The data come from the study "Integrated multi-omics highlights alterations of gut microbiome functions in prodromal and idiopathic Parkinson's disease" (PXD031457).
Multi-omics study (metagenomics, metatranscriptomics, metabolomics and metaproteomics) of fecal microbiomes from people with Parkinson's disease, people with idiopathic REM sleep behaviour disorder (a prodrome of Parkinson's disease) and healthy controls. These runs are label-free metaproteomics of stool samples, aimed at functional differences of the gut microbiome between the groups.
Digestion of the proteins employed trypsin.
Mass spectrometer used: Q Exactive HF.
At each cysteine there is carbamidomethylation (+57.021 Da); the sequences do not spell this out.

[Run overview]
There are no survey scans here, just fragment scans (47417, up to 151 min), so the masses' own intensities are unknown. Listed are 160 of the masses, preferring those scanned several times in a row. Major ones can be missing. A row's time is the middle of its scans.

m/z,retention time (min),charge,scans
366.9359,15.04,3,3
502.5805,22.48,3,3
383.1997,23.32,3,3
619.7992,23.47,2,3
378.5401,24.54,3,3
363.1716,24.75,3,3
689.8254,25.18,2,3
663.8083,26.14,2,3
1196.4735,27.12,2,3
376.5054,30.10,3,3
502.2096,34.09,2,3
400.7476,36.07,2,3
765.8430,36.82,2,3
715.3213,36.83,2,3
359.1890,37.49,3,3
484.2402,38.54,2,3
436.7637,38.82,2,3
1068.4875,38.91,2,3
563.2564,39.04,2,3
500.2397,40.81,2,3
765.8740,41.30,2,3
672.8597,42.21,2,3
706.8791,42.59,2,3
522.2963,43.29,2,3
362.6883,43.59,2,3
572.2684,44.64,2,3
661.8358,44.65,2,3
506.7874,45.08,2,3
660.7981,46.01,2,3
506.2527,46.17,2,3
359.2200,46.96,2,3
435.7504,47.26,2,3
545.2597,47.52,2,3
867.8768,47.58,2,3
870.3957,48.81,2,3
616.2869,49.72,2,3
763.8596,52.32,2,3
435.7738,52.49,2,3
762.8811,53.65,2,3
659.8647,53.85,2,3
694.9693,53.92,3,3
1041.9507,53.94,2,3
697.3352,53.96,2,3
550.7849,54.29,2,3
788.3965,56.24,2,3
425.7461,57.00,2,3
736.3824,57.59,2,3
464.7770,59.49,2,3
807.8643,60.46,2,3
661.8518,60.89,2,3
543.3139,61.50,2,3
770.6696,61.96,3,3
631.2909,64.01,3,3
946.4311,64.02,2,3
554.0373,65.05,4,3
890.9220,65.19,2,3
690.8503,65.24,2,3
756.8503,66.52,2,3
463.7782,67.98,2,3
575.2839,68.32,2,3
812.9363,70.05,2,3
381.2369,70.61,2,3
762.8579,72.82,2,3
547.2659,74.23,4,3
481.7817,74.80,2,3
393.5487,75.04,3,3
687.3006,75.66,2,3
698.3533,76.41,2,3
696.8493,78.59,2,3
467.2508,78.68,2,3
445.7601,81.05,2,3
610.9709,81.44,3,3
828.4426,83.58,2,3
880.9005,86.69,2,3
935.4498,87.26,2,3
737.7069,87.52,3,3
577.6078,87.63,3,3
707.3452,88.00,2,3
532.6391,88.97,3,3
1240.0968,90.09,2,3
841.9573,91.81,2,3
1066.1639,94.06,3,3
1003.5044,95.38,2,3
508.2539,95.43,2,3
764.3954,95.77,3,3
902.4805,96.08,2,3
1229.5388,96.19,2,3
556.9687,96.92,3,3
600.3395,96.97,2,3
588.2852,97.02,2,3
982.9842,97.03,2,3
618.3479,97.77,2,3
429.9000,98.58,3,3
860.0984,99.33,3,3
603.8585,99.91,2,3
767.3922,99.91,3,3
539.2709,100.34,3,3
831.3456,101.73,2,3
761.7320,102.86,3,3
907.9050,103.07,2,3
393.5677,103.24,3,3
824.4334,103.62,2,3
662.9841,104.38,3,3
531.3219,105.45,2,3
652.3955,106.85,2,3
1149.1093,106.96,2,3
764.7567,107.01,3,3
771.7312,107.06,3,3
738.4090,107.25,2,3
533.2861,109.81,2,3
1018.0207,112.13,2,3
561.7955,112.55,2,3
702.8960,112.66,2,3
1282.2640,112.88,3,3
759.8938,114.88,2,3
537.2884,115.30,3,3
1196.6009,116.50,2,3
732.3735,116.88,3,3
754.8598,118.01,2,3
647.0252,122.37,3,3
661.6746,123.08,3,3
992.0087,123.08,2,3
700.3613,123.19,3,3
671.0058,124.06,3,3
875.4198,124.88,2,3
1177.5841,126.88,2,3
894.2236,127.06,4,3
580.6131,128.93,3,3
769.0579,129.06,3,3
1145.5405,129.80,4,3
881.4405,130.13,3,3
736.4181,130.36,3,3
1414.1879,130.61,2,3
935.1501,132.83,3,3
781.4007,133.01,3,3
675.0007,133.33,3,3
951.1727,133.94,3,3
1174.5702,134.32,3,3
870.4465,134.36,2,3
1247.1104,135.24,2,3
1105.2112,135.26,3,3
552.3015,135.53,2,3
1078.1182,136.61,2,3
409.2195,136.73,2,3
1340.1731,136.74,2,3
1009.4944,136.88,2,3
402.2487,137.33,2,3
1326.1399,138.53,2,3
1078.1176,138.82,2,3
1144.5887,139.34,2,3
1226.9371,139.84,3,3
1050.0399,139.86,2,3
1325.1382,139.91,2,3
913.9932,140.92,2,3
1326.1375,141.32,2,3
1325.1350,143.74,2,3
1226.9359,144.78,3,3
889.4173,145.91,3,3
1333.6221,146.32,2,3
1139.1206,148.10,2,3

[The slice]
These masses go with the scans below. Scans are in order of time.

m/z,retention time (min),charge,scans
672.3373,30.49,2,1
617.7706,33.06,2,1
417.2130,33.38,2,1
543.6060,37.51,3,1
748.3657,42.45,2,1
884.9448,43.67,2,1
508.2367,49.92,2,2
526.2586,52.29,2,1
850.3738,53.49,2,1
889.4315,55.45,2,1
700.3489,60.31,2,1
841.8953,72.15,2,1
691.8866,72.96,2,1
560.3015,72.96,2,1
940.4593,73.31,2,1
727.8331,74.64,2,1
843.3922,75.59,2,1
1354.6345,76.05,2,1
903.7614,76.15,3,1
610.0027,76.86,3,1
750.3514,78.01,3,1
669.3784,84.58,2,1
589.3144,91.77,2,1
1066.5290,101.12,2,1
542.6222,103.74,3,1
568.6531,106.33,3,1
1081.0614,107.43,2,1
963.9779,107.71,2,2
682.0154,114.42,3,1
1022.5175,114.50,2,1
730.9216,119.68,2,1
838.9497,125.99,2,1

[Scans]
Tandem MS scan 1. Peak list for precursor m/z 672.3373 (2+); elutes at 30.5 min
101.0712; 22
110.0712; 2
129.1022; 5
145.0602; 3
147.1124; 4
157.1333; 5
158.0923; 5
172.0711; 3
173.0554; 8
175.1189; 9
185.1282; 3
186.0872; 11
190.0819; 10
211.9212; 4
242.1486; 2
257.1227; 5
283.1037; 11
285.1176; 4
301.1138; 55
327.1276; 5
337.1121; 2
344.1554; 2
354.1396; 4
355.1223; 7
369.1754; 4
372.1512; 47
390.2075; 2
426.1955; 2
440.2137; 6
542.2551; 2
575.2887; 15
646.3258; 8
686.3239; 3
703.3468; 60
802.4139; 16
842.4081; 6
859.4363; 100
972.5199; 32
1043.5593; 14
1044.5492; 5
What each peak is: 175.12 y1; 390.21 y3; 575.29 y5; 646.33 y6; 703.35 y7; 802.41 y8; 859.44 y9; 972.52 y10; 1043.56 y11; 173.06 b2; 301.11 b3; 372.15 b4; 542.26 b6; 158.09 y1-NH3; 686.32 y7-NH3; 842.41 y9-NH3; 283.10 b3-H2O; 354.14 b4-H2O; 355.12 b4-NH3; 145.06 a2; 344.16 a4; 157.13 internal-AI-CO; 185.13 internal-AI; 186.09 internal-GQ; 242.15 internal-AIG; 257.12 internal-QQ; 101.07 imm. Q
Possible identities: {"DGQAIGVGAGQQSR": "firm"}

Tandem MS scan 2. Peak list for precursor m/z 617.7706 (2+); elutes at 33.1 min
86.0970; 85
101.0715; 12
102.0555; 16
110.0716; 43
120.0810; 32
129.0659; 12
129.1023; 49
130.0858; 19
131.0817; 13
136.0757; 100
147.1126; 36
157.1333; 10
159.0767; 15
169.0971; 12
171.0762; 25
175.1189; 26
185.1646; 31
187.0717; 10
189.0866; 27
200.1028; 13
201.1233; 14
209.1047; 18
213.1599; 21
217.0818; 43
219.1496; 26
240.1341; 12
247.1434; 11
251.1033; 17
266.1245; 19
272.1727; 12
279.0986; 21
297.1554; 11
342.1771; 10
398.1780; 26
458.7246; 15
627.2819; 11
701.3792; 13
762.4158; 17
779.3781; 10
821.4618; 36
What each peak is: 398.18 y3; 627.28 y5; 217.08 b2; 189.09 a2; 86.10 imm. L/I; 101.07 imm. Q; 110.07 imm. H; 136.08 imm. Y
Possible identities: {"TDYDLTQHQN": "tentative"}

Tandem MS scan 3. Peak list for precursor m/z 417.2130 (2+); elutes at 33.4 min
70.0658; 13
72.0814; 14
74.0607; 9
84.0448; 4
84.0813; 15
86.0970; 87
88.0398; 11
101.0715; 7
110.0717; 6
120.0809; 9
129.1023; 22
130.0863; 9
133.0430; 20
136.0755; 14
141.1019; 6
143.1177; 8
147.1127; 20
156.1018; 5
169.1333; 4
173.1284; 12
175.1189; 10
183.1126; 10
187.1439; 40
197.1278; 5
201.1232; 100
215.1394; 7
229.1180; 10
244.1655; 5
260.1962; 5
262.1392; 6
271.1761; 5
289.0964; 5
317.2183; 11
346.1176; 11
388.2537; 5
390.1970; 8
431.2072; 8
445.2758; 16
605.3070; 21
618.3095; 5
What each peak is: 147.11 y1; 260.20 y2; 317.22 y3; 388.25 y4; 445.28 y5; 605.31 y6; 229.12 b2; 129.10 y1-H2O; 130.09 y1-NH3; 88.04 a1; 201.12 a2; 289.10 internal-CGA; 346.12 internal-CGAG; 84.08 imm. K-NH3; 86.10 imm. L/I; 133.04 imm. C(cam)
Possible identities: {"DLCGAGLK": "firm"}

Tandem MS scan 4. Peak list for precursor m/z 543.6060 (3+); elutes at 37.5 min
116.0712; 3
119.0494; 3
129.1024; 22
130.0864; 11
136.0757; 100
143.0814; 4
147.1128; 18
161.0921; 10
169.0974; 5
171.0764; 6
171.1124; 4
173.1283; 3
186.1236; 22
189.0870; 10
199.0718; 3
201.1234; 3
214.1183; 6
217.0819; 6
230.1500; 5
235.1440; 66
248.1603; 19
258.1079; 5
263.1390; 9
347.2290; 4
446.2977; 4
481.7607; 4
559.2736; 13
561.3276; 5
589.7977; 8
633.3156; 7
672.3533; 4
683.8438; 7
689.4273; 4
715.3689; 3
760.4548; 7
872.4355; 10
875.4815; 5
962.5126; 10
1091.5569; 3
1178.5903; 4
What each peak is: 147.11 y1; 248.16 y2; 347.23 y3; 446.30 y4; 561.33 y5; 760.45 y7; 875.48 y8; 962.51 y9; 481.76 y9^2; 1091.56 y10; 1178.59 y11; 589.80 y11^2; 633.32 y12^2; 683.84 y13^2; 263.14 b2; 129.10 y1-H2O; 130.09 y1-NH3; 230.15 y2-H2O; 116.07 y2-NH3^2; 235.14 a2; 161.09 internal-TS-CO; 171.08 internal-TS-H2O; 173.13 internal-VT-CO; 189.09 internal-TS; 199.07 internal-SE-H2O; 201.12 internal-VT; 217.08 internal-SE; 136.08 imm. Y
Possible identities: {"YVTSSESDAKDVVTK": "firm"}

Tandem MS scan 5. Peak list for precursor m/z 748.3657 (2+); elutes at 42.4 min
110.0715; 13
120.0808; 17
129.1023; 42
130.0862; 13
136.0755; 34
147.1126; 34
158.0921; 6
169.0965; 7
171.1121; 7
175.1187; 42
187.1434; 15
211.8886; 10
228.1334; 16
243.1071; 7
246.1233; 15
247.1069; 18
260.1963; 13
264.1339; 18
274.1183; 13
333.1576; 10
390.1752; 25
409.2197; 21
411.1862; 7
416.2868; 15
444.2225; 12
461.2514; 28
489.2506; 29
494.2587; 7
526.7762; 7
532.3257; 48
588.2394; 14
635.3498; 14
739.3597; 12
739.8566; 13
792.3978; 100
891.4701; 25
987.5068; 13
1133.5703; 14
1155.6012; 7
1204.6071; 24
What each peak is: 175.12 y1; 792.40 y6; 891.47 y7; 1133.57 y9; 1204.61 y10; 158.09 y1-NH3; 274.12 b2-H2O; 588.24 b5-NH3; 264.13 a2; 739.36 parent-H2O^2; 739.86 parent-NH3^2; 228.13 internal-QV; 243.11 internal-NQ; 136.08 imm. Y
Possible identities: {"QYANQVPTQQYR": "good"}

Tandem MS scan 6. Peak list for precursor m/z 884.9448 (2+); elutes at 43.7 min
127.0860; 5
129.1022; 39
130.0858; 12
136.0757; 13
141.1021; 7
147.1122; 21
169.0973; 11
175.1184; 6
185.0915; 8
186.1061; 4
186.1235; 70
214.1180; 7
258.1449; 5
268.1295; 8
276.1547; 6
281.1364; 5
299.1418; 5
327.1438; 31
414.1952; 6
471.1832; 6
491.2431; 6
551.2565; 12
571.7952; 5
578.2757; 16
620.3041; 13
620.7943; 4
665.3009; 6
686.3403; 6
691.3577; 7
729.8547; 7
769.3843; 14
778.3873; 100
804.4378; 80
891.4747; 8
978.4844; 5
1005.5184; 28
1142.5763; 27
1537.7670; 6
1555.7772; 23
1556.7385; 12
What each peak is: 147.11 y1; 276.15 y2; 491.24 y5; 578.28 y6; 691.36 y7; 778.39 y8; 891.47 y9; 1005.52 y10; 1142.58 y11; 571.80 y11^2; 686.34 y13^2; 729.85 y14^2; 1555.78 y15; 214.12 b2; 129.10 y1-H2O; 130.09 y1-NH3; 258.14 y2-H2O; 1537.77 y15-H2O; 769.38 y15-H2O^2; 186.12 a2; 185.09 internal-PS; 414.20 internal-PSTQ; 551.26 internal-PSTQH; 665.30 internal-PSTQHN
Possible identities: {"NVPSTQHNLSLSGGTEK": "firm"}

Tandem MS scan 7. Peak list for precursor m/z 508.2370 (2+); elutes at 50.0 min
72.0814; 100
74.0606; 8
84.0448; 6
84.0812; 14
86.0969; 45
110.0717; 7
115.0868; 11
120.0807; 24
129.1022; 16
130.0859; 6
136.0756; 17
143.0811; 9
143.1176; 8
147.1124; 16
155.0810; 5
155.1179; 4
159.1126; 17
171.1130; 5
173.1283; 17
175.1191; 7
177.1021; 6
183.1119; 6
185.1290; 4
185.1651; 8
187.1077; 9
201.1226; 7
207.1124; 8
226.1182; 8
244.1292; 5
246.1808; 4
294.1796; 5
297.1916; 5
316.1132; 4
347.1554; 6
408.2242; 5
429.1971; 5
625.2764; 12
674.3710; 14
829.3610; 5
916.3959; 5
What each peak is: no assignments
Possible identities: none found

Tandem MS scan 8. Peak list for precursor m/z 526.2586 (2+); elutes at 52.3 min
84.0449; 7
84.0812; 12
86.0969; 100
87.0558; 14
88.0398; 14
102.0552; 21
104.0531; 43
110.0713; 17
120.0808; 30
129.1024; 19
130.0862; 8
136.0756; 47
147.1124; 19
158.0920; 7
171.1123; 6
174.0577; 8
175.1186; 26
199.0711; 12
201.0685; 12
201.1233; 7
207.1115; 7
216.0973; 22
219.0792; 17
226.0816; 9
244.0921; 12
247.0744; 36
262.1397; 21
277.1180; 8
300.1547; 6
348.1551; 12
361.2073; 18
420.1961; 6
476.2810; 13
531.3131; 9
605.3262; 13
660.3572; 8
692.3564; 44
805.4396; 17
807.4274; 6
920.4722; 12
What each peak is: 175.12 y1; 605.33 y5; 692.36 y6; 805.44 y7; 920.47 y8; 247.07 b2; 158.09 y1-NH3; 219.08 a2; 201.12 internal-IS; 84.04 imm. E-H2O; 86.10 imm. L/I; 88.04 imm. D; 102.06 imm. E; 104.05 imm. M
Possible identities: {"MDISSTEIR": "good"}

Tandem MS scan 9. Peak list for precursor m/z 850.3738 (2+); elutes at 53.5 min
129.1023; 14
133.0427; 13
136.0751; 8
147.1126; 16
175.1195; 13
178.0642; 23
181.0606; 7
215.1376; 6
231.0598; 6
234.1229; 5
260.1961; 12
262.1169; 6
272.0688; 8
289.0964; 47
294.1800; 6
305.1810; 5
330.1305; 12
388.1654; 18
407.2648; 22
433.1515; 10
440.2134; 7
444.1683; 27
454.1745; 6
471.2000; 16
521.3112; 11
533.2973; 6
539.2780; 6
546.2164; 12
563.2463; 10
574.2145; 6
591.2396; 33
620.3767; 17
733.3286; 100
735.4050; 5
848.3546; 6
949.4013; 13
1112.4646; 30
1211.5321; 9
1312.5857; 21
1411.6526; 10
What each peak is: 175.12 y1; 733.33 y6; 848.35 y7; 949.40 y8; 1112.46 y9; 1211.53 y10; 1312.59 y11; 1411.65 y12; 289.10 b2; 388.17 b3; 272.07 b2-NH3; 471.20 b4-H2O; 133.04 a1; 136.08 imm. Y
Possible identities: {"CQVTVYTDPAECTR": "firm"}

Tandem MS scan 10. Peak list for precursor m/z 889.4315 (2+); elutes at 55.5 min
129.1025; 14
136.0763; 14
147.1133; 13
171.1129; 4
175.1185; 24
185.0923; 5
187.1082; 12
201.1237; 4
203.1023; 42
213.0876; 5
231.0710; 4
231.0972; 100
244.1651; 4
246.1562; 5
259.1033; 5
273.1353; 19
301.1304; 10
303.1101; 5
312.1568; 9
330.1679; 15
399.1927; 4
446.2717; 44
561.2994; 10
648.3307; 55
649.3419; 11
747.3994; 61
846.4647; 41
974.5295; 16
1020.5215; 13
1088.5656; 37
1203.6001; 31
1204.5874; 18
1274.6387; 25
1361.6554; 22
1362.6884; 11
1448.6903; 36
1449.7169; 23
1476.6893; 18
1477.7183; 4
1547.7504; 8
What each peak is: 175.12 y1; 246.16 y2; 446.27 y4; 561.30 y5; 648.33 y6; 747.40 y7; 846.46 y8; 974.53 y9; 1088.57 y10; 1203.60 y11; 1274.64 y12; 1361.66 y13; 1448.69 y14; 1547.75 y15; 231.10 b2; 330.17 b3; 213.09 b2-H2O; 312.16 b3-H2O; 399.19 b4-H2O; 203.10 a2; 187.11 internal-VS; 201.12 internal-SI
Possible identities: {"TEVSSADNQVVSDSIAR": "firm"}

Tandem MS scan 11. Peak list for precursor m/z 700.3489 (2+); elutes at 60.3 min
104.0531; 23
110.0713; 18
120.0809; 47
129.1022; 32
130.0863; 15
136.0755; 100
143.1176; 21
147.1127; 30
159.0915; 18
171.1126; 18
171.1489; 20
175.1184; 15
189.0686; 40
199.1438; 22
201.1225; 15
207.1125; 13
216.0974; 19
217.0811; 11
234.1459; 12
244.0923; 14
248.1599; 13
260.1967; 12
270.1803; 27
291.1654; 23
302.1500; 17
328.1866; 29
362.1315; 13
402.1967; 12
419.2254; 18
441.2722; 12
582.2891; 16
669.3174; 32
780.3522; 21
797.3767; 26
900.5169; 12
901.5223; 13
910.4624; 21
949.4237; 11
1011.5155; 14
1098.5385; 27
What each peak is: 147.11 y1; 234.15 y2; 291.17 y3; 419.23 y4; 582.29 y5; 669.32 y6; 797.38 y7; 910.46 y8; 1011.52 y9; 1098.54 y10; 189.07 b2; 302.15 b3; 129.10 y1-H2O; 130.09 y1-NH3; 402.20 y4-NH3; 780.35 y7-NH3; 143.12 internal-GI-CO; 171.11 internal-GI; 201.12 internal-IS; 216.10 internal-QS; 104.05 imm. M; 136.08 imm. Y
Possible identities: {"MGISTIQSYQGSK": "firm"}

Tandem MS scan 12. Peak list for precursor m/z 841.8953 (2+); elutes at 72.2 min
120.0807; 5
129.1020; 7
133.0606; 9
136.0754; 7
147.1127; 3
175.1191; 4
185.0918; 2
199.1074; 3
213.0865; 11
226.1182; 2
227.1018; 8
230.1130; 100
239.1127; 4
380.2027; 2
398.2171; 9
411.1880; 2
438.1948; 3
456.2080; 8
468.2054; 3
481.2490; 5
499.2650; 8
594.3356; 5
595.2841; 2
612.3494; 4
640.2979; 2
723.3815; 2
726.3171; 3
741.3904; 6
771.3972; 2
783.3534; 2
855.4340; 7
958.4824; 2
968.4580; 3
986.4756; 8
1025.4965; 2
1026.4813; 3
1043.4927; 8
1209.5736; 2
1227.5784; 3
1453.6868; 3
What each peak is: 133.06 y1; 230.11 y2; 456.21 y4; 640.30 y6; 398.22 b3; 499.27 b4; 612.35 b5; 741.39 b6; 855.43 b7; 986.48 b8; 1043.49 b9; 1227.58 b11; 1453.69 b13; 213.09 y2-NH3; 438.19 y4-H2O; 594.34 b5-H2O; 723.38 b6-H2O; 968.46 b8-H2O; 1209.57 b11-H2O; 958.48 a8; 185.09 internal-PS; 199.11 internal-PE-CO; 227.10 internal-PE; 239.11 internal-HT; 411.19 internal-PSPE; 120.08 imm. F
Possible identities: {"FLHTLENMGPSPEPN": "firm"}

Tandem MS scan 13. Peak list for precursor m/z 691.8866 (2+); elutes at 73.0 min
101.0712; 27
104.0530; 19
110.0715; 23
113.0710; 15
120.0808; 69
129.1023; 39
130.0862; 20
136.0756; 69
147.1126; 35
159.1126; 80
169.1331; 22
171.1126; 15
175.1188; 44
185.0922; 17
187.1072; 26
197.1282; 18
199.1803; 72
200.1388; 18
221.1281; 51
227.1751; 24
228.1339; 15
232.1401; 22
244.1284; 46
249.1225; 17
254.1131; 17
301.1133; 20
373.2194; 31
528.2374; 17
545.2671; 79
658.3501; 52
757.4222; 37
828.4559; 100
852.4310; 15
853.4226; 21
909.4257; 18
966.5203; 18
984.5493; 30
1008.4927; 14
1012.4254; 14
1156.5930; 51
What each peak is: 175.12 y1; 232.14 y2; 545.27 y5; 658.35 y6; 757.42 y7; 828.46 y8; 984.55 y10; 1156.59 y12; 227.18 b2; 528.24 y5-NH3; 199.18 a2; 171.11 internal-LG; 185.09 internal-PS; 228.13 internal-GVA
Possible identities: {"ILGDGVAVIPSEGR": "firm"}

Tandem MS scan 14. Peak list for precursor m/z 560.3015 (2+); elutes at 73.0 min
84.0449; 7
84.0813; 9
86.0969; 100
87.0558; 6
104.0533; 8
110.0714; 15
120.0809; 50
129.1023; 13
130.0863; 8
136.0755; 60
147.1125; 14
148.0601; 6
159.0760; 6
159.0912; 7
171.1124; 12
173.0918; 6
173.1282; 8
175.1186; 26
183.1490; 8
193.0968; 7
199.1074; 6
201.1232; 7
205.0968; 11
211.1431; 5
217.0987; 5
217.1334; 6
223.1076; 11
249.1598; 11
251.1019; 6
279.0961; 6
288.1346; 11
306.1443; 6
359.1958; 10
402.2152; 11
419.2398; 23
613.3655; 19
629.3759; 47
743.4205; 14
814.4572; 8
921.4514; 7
What each peak is: 175.12 y1; 419.24 y3; 629.38 y5; 743.42 y6; 814.46 y7; 205.10 b2; 306.14 b3; 402.22 y3-NH3; 288.13 b3-H2O; 159.08 internal-GT; 173.09 internal-TA; 183.15 internal-PI-CO; 211.14 internal-PI; 86.10 imm. L/I; 87.06 imm. N; 120.08 imm. F
Possible identities: {"FGTANPIPFR": "firm"}

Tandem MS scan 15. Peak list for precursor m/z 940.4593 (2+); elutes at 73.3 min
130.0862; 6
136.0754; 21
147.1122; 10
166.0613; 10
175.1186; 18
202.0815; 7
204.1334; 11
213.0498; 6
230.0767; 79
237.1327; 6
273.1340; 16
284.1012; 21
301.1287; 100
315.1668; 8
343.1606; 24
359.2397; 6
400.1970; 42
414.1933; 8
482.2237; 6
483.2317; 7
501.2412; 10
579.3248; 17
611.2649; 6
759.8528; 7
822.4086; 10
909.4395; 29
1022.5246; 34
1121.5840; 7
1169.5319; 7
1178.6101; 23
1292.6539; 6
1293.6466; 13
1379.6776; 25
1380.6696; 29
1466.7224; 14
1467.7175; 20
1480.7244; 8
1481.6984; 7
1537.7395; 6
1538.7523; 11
What each peak is: 175.12 y1; 359.24 y3; 579.32 y5; 822.41 y7; 909.44 y8; 1022.52 y9; 1121.58 y10; 1178.61 y11; 1292.65 y12; 1379.68 y13; 1466.72 y14; 230.08 b2; 343.16 b3; 414.19 b4; 213.05 b2-NH3; 202.08 a2; 315.17 a3; 136.08 imm. Y; 1380.67 y13 isotope; 1467.72 y14 isotope
Possible identities: {"DNIASSNGVLSNEGYAIR": "firm"}

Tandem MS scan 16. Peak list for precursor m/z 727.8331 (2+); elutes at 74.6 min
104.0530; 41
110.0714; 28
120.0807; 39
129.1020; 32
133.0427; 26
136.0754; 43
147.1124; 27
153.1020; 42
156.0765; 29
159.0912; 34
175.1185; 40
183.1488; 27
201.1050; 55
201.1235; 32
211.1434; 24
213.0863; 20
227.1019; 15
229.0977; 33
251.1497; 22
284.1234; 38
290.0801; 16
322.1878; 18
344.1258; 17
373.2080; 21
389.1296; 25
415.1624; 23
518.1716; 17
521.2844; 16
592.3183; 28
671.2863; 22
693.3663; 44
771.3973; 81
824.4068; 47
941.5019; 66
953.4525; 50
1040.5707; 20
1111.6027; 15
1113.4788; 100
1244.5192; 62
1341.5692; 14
What each peak is: 175.12 y1; 322.19 y2; 521.28 y4; 592.32 y5; 693.37 y6; 824.41 y7; 953.45 y8; 1113.48 y9; 1244.52 y10; 1341.57 y11; 671.29 y11^2; 211.14 b2; 183.15 a2; 201.11 internal-PM-CO; 229.10 internal-PM; 290.08 internal-CE; 389.13 internal-PMC; 518.17 internal-PMCE; 104.05 imm. M; 120.08 imm. F; 133.04 imm. C(cam)
Possible identities: {"IPMCEMTAAQFR": "firm"}

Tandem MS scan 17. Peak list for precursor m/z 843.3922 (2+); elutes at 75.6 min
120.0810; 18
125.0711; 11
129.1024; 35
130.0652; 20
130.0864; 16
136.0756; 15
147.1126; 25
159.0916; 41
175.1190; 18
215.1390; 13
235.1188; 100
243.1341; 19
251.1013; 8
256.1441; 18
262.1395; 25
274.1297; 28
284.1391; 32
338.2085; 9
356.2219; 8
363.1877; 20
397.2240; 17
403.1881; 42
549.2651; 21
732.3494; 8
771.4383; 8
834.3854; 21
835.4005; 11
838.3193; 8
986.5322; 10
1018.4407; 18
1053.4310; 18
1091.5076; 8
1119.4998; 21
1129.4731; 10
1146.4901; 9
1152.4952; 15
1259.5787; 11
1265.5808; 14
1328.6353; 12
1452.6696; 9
What each peak is: 147.11 y1; 262.14 y2; 363.19 y3; 549.27 y4; 1053.43 y8; 1152.50 y9; 1265.58 y10; 235.12 b2; 129.10 y1-H2O; 130.09 y1-NH3; 403.19 b3-H2O; 1119.50 b9-H2O; 834.39 parent-H2O^2; 256.14 internal-PW-CO; 284.14 internal-PW; 397.22 internal-PWL; 159.09 imm. W
Possible identities: {"HPWLVTNCEWTDK": "firm"}

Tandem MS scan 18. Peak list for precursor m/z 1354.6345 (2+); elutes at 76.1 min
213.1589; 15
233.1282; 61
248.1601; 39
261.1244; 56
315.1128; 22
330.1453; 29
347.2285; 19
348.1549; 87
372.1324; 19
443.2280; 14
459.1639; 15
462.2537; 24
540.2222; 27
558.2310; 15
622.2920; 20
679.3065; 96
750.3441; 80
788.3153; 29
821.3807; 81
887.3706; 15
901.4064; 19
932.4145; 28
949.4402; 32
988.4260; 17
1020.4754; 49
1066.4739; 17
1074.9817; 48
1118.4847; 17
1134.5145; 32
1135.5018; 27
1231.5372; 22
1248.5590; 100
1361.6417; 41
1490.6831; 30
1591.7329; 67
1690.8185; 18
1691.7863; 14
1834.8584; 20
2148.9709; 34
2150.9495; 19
What each peak is: 248.16 y2; 347.23 y3; 462.25 y4; 622.29 y5; 679.31 y6; 750.34 y7; 821.38 y8; 949.44 y9; 1020.48 y10; 1134.51 y11; 1248.56 y12; 1361.64 y13; 1490.68 y14; 1591.73 y15; 1690.82 y16; 1834.86 y18; 2148.97 y21; 1074.98 y21^2; 213.16 b2; 932.41 y9-NH3; 1231.54 y12-NH3; 1066.47 y21-NH3^2; 233.13 internal-PY-CO; 261.12 internal-PY; 315.11 internal-PGC; 330.15 internal-PYS-H2O; 348.15 internal-PYS; 372.13 internal-PGCG; 459.16 internal-PGCGS; 558.23 internal-PGCGSV
Possible identities: {"LVPYSPGCGSVTEINNAQAAGCDVTK": "firm"}

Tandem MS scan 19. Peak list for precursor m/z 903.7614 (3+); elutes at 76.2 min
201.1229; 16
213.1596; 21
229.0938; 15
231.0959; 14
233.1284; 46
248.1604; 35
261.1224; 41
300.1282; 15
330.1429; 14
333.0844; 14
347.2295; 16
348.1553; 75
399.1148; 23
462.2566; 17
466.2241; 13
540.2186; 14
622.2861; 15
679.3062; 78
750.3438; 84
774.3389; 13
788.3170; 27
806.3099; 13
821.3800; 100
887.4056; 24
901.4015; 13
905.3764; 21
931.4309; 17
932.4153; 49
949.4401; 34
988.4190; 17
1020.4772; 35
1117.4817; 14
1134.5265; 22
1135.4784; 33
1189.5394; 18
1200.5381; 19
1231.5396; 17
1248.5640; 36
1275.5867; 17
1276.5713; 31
What each peak is: 248.16 y2; 347.23 y3; 462.26 y4; 622.29 y5; 679.31 y6; 750.34 y7; 821.38 y8; 949.44 y9; 1020.48 y10; 1134.53 y11; 1248.56 y12; 213.16 b2; 931.43 b9; 932.42 y9-NH3; 1231.54 y12-NH3; 201.12 internal-VT; 229.09 internal-NN; 231.10 internal-TE; 233.13 internal-PY-CO; 261.12 internal-PY; 300.13 internal-NNA; 330.14 internal-PYS-H2O; 333.08 internal-GCD; 348.16 internal-PYS
Possible identities: {"LVPYSPGCGSVTEINNAQAAGCDVTK as its M+1 isotope": "firm"}

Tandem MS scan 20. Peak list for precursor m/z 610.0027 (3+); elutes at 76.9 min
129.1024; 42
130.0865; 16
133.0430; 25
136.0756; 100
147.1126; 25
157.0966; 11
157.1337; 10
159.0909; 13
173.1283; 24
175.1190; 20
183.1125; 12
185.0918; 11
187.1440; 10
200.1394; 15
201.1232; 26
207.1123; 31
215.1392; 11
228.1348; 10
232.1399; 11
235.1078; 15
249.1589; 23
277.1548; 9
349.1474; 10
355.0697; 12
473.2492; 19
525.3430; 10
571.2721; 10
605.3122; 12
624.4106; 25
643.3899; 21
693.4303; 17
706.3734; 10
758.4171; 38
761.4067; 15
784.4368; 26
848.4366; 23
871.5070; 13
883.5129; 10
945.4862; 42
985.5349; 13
What each peak is: 147.11 y1; 605.31 y5; 761.41 y7; 848.44 y8; 945.49 y9; 473.25 y9^2; 525.34 b5; 624.41 b6; 784.44 b7; 883.51 b8; 129.10 y1-H2O; 130.09 y1-NH3; 571.27 internal-PSGVTE; 133.04 imm. C(cam)
Possible identities: {"KPLVSVCVPSGVTEVEK": "firm"}

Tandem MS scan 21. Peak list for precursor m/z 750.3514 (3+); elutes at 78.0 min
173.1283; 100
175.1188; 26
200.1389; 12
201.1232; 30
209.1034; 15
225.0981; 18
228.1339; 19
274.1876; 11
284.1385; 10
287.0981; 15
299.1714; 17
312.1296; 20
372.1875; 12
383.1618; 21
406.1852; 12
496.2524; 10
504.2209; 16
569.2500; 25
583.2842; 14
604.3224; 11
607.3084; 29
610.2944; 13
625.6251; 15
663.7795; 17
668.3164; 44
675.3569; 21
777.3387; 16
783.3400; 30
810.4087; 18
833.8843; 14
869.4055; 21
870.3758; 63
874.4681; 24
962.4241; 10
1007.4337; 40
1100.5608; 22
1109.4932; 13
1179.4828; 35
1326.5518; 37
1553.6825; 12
What each peak is: 175.12 y1; 406.19 y3; 569.25 y4; 668.32 y5; 783.34 y6; 870.38 y7; 1007.43 y8; 504.22 y8^2; 1179.48 y10; 1326.55 y11; 663.78 y11^2; 1553.68 y13; 777.34 y13^2; 833.88 y14^2; 869.41 y15^2; 201.12 b2; 583.28 b6; 810.41 b8; 173.13 a2; 200.14 internal-LN-CO; 209.10 internal-HA; 225.10 internal-SH; 228.13 internal-LN; 299.17 internal-ALN; 312.13 internal-SSH
Possible identities: {"TVSSHALNIFGDHSDVYACR": "firm"}
Probably mixed in: GDNIPEPGIPESFK, charge 2, m/z 750.37; its peaks: 287.10 b3; 607.31 y5; 874.47 y8; 1100.56 y10

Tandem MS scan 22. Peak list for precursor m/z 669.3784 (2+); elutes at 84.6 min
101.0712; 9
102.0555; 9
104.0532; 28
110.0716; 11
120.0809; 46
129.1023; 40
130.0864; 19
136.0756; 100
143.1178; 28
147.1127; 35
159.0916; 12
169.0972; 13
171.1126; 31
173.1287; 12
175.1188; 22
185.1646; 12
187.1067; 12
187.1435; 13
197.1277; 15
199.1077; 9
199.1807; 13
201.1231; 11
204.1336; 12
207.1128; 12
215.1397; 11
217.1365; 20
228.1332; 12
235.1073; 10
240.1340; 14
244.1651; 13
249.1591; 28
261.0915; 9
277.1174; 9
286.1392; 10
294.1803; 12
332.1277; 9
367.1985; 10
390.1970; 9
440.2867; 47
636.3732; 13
What each peak is: 147.11 y1; 204.13 y2; 367.20 y3; 636.37 y6; 129.10 y1-H2O; 130.09 y1-NH3; 187.11 y2-NH3; 249.16 a2; 228.13 internal-GIG; 136.08 imm. Y
Possible identities: {"LYGPTGIGVLYGK": "speculative", "IYGPTGIGVLYGK": "speculative"}

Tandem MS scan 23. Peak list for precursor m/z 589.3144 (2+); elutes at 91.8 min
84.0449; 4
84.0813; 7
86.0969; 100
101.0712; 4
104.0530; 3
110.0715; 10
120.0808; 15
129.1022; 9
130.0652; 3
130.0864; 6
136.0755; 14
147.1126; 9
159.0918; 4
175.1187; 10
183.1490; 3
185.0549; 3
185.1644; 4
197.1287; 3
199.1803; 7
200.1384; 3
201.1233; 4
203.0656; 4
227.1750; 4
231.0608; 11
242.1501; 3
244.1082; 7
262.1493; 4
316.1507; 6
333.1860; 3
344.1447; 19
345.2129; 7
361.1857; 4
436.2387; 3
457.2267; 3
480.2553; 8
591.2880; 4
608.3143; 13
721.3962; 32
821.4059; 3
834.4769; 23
What each peak is: 175.12 y1; 262.15 y2; 333.19 y3; 480.26 y4; 608.31 y5; 721.40 y6; 834.48 y7; 231.06 b2; 344.14 b3; 457.23 b4; 591.29 y5-NH3; 203.07 a2; 316.15 a3; 199.18 internal-II-CO; 227.18 internal-II; 242.15 internal-LQ; 84.04 imm. Q-NH3; 86.10 imm. L/I; 101.07 imm. Q; 120.08 imm. F
Possible identities: {"DDIILQFASR": "firm"}

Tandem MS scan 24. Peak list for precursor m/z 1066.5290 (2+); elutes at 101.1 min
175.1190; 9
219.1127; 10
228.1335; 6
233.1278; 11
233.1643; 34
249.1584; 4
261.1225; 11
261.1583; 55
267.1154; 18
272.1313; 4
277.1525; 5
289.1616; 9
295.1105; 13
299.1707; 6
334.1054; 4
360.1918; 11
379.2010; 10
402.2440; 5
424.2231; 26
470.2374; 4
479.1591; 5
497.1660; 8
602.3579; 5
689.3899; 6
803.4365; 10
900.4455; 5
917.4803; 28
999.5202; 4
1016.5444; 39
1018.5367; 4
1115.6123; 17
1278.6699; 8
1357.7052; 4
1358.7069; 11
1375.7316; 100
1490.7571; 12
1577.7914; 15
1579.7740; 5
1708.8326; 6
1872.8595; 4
What each peak is: 175.12 y1; 289.16 y2; 402.24 y3; 602.36 y5; 689.39 y6; 803.44 y7; 917.48 y8; 1016.54 y9; 1115.61 y10; 1278.67 y11; 1375.73 y12; 1490.76 y13; 1577.79 y14; 1708.83 y15; 261.16 b2; 424.22 b3; 272.13 y2-NH3; 900.45 y8-NH3; 999.52 y9-NH3; 1357.71 y12-H2O; 1358.71 y12-NH3; 233.16 a2; 228.13 internal-IN; 233.13 internal-PY-CO; 249.16 internal-LY-CO; 261.12 internal-PY; 267.12 internal-YM-CO; 277.15 internal-LY; 295.11 internal-YM; 334.11 internal-MSD; 360.19 internal-PYV; 497.17 internal-YMSD
Possible identities: {"FLYMSDPYVVNNSSLINR": "firm"}

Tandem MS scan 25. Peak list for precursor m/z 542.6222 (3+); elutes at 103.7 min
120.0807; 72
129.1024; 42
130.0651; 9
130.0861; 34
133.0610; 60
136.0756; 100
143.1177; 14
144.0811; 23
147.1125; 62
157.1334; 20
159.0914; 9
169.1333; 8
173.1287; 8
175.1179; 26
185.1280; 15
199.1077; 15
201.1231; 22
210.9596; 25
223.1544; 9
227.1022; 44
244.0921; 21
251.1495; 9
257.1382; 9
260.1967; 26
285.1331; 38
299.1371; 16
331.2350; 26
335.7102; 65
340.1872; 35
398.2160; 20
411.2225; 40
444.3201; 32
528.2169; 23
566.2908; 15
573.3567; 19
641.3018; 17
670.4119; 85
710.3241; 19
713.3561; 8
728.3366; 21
What each peak is: 147.11 y1; 260.20 y2; 331.24 y3; 444.32 y4; 573.36 y5; 670.41 y6; 335.71 y6^2; 244.09 b2; 528.22 b4; 641.30 b5; 728.34 b6; 129.10 y1-H2O; 130.09 y1-NH3; 710.32 b6-H2O; 157.13 internal-LA-CO; 173.13 internal-LS-CO; 185.13 internal-LA; 199.11 internal-PE-CO; 201.12 internal-LS; 223.15 internal-HL-CO; 227.10 internal-PE; 251.15 internal-HL; 257.14 internal-FH-CO; 285.13 internal-FH; 340.19 internal-PEL; 398.22 internal-FHL; 411.22 internal-PELA; 120.08 imm. F
Possible identities: {"DQFHLSLDPELALK": "firm"}

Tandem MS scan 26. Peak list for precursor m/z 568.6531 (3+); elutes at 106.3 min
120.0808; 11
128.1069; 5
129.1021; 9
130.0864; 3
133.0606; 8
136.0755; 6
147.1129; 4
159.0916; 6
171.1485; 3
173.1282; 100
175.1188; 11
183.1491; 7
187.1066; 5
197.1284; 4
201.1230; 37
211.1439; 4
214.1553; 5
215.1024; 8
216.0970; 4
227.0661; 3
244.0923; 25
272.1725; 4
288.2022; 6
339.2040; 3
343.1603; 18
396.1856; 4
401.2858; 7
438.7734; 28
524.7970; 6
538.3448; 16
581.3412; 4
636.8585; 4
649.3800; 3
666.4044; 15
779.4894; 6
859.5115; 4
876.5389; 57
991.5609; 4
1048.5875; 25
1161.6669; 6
What each peak is: 175.12 y1; 288.20 y2; 401.29 y3; 538.34 y4; 666.40 y5; 779.49 y6; 876.54 y7; 438.77 y7^2; 991.56 y8; 1048.59 y9; 524.80 y9^2; 1161.67 y10; 581.34 y10^2; 201.12 b2; 649.38 y5-NH3; 859.51 y7-NH3; 636.86 y11-NH3^2; 173.13 a2; 183.15 internal-PL-CO; 187.11 internal-VD-CO; 211.14 internal-PL; 215.10 internal-VD; 216.10 internal-DQ-CO; 244.09 internal-DQ; 339.20 internal-PLQ; 343.16 internal-VDQ
Possible identities: {"TVVDQIGDPLQHLLR": "firm"}

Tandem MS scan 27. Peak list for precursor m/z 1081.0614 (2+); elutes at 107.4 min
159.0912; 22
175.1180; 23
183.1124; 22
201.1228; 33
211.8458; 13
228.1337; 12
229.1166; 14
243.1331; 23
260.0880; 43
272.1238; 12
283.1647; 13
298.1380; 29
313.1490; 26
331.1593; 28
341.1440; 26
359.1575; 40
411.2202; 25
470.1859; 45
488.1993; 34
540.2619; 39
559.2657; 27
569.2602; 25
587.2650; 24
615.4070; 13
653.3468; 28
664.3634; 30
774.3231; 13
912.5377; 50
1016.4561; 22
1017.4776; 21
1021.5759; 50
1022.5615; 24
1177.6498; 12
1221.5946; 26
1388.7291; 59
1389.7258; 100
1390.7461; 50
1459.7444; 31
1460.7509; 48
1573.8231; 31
What each peak is: 615.41 y5; 912.54 y8; 1388.73 y12; 229.12 b2; 488.20 b5; 587.27 b6; 298.14 b3-H2O; 470.19 b5-H2O; 569.26 b6-H2O; 201.12 a2; 260.09 internal-SDG; 272.12 internal-DGV; 359.16 internal-VSDG; 411.22 internal-PEAL; 540.26 internal-PEALE; 653.35 internal-PEALEI; 1389.73 y12 isotope
Possible identities: {"EVSDGVIAPDYTPEALEILK as its M+2 isotope": "tentative", "EVSDGVIAPDYTPEAIEILK as its M+2 isotope": "speculative"}

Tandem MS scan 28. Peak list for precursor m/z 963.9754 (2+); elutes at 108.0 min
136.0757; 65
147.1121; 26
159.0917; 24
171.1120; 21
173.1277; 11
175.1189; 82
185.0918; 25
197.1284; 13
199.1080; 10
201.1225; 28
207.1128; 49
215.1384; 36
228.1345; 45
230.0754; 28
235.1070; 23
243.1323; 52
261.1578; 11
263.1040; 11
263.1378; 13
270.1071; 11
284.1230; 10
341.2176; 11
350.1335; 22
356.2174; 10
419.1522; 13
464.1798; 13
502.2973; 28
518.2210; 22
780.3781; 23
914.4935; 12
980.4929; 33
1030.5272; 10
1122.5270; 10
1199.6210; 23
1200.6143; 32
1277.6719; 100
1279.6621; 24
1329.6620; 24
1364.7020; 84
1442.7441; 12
What each peak is: 175.12 y1; 502.30 y4; 980.49 y8; 1277.67 y11; 1364.70 y12; 235.11 b2; 350.13 b3; 464.18 b4; 207.11 a2; 171.11 internal-PT-CO; 173.13 internal-TV-CO; 185.09 internal-SP; 199.11 internal-PT; 201.12 internal-TV; 230.08 internal-DN; 263.10 internal-FD; 263.14 internal-VY; 136.08 imm. Y
Possible identities: {"SFDNVSPTVTVYDVLDR": "firm"}

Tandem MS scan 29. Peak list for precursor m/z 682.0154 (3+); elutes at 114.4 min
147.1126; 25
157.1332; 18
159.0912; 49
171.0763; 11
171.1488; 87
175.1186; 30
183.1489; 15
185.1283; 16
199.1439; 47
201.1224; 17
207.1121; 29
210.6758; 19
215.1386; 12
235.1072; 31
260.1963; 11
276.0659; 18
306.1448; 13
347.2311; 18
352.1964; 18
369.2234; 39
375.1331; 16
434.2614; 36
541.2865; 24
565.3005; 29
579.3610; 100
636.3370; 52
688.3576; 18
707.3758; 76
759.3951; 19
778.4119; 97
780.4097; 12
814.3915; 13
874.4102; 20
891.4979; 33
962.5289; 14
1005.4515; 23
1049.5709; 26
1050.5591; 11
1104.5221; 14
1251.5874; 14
What each peak is: 147.11 y1; 260.20 y2; 347.23 y3; 434.26 y4; 565.30 y5; 636.34 y6; 707.38 y7; 778.41 y8; 891.50 y9; 962.53 y10; 1049.57 y11; 199.14 b2; 814.39 b9-H2O; 171.15 a2; 157.13 internal-AI-CO; 185.13 internal-AI; 201.12 internal-VT
Possible identities: {"VVTSAGTDTYSAIAAAMSSLK": "firm"}
Probably mixed in: YAALCDVFVMDAFGTAHR, charge 3, m/z 681.99; its peaks: 175.12 y1; 235.11 b2; 306.14 b3; 541.29 y5; 874.41 y8; 1005.45 y9; 1104.52 y10; 1251.59 y11

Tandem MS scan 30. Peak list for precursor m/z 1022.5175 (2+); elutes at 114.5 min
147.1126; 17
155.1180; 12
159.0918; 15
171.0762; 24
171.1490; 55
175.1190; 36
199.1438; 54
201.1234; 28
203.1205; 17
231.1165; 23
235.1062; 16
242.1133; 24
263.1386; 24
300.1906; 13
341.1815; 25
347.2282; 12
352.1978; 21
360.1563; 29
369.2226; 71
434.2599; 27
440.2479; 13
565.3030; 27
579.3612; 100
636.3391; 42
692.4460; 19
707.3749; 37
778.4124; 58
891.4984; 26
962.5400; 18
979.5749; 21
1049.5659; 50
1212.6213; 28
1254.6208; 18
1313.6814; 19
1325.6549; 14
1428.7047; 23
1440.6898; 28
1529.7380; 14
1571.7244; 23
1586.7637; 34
The same neutral mass as scan 29, in a different charge state and at about the same time. The peaks in common include scan 29's y4, y5, y6, y7, y8, y9, y10 and y11.
What each peak is: 147.11 y1; 347.23 y3; 434.26 y4; 565.30 y5; 636.34 y6; 707.37 y7; 778.41 y8; 891.50 y9; 962.54 y10; 1049.57 y11; 1212.62 y12; 1313.68 y13; 1428.70 y14; 1529.74 y15; 1586.76 y16; 199.14 b2; 300.19 b3; 440.25 b5-H2O; 171.15 a2; 201.12 internal-VT
Possible identities: {"VVTSAGTDTYSAIAAAMSSLK": "firm"}

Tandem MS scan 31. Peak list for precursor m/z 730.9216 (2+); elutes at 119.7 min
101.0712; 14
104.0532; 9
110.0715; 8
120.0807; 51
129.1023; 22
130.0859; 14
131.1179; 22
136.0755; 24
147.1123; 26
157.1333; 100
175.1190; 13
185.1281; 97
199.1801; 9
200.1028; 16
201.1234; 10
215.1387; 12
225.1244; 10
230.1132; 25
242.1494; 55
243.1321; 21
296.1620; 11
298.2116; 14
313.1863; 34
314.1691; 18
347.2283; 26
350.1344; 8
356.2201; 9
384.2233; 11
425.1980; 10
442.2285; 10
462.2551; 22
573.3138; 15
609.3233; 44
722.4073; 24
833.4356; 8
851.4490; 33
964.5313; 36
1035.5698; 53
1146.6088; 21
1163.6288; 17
What each peak is: 147.11 y1; 347.23 y3; 462.26 y4; 609.32 y5; 722.41 y6; 851.45 y7; 964.53 y8; 1035.57 y9; 1163.63 y10; 185.13 b2; 298.21 b3; 129.10 y1-H2O; 130.09 y1-NH3; 833.44 y7-H2O; 1146.61 y10-NH3; 573.31 y10-H2O^2; 157.13 a2; 200.10 internal-QA; 201.12 internal-SI; 215.14 internal-IE-CO; 225.12 internal-IE-H2O; 242.15 internal-IQ; 243.13 internal-IE; 296.16 internal-AIE-H2O; 313.19 internal-IQA; 314.17 internal-AIE; 350.13 internal-FDS; 356.22 internal-IEI; 442.23 internal-QAIE; 101.07 imm. Q; 120.08 imm. F
Possible identities: {"AIIQAIEIFDSIK": "firm"}

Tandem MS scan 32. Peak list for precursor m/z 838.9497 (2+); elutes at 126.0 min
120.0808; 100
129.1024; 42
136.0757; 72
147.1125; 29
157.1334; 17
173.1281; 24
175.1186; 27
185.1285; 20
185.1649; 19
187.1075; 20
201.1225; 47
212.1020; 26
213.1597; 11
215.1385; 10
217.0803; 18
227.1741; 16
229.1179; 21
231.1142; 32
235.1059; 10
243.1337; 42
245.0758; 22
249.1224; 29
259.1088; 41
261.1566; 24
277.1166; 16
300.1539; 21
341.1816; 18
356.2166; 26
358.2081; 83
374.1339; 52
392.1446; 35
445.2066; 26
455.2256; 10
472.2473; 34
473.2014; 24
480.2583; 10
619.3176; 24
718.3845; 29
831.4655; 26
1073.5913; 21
What each peak is: 147.11 y1; 261.16 y2; 358.21 y3; 472.25 y4; 619.32 y5; 718.38 y6; 831.47 y7; 1073.59 y9; 277.12 b2; 392.14 b3; 129.10 y1-H2O; 341.18 y3-NH3; 455.23 y4-NH3; 259.11 b2-H2O; 374.13 b3-H2O; 473.20 b4-H2O; 249.12 a2; 185.16 internal-VL-CO; 212.10 internal-NP; 213.16 internal-VL; 215.14 internal-LE-CO; 227.17 internal-LL; 243.13 internal-LE; 356.22 internal-LEL; 120.08 imm. F
Possible identities: {"EFDVLELLVFNPNK": "firm"}

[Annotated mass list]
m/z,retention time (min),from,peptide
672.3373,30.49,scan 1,DGQAIGVGAGQQSR
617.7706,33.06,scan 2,TDYDLTQHQN (only a guess)
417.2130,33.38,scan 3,DLCGAGLK
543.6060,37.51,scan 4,YVTSSESDAKDVVTK
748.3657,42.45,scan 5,QYANQVPTQQYR
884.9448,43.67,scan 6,NVPSTQHNLSLSGGTEK
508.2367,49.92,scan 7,unknown
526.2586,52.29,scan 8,MDISSTEIR
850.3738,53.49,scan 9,CQVTVYTDPAECTR
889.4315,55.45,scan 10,TEVSSADNQVVSDSIAR
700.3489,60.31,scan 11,MGISTIQSYQGSK
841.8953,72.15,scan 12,FLHTLENMGPSPEPN
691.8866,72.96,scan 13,ILGDGVAVIPSEGR
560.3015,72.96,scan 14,FGTANPIPFR
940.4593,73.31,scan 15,DNIASSNGVLSNEGYAIR
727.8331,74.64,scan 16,IPMCEMTAAQFR
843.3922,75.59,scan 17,HPWLVTNCEWTDK
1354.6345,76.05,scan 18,LVPYSPGCGSVTEINNAQAAGCDVTK
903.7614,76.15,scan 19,LVPYSPGCGSVTEINNAQAAGCDVTK as its M+1 isotope
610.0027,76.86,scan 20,KPLVSVCVPSGVTEVEK
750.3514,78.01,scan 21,TVSSHALNIFGDHSDVYACR
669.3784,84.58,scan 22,LYGPTGIGVLYGK (only a guess)
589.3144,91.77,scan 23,DDIILQFASR
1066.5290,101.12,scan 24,FLYMSDPYVVNNSSLINR
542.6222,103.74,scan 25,DQFHLSLDPELALK
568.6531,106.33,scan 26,TVVDQIGDPLQHLLR
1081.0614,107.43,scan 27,EVSDGVIAPDYTPEALEILK as its M+2 isotope (I or L uncertain)
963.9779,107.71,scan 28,SFDNVSPTVTVYDVLDR
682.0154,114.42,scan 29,VVTSAGTDTYSAIAAAMSSLK
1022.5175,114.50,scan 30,VVTSAGTDTYSAIAAAMSSLK
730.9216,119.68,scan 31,AIIQAIEIFDSIK
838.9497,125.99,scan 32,EFDVLELLVFNPNK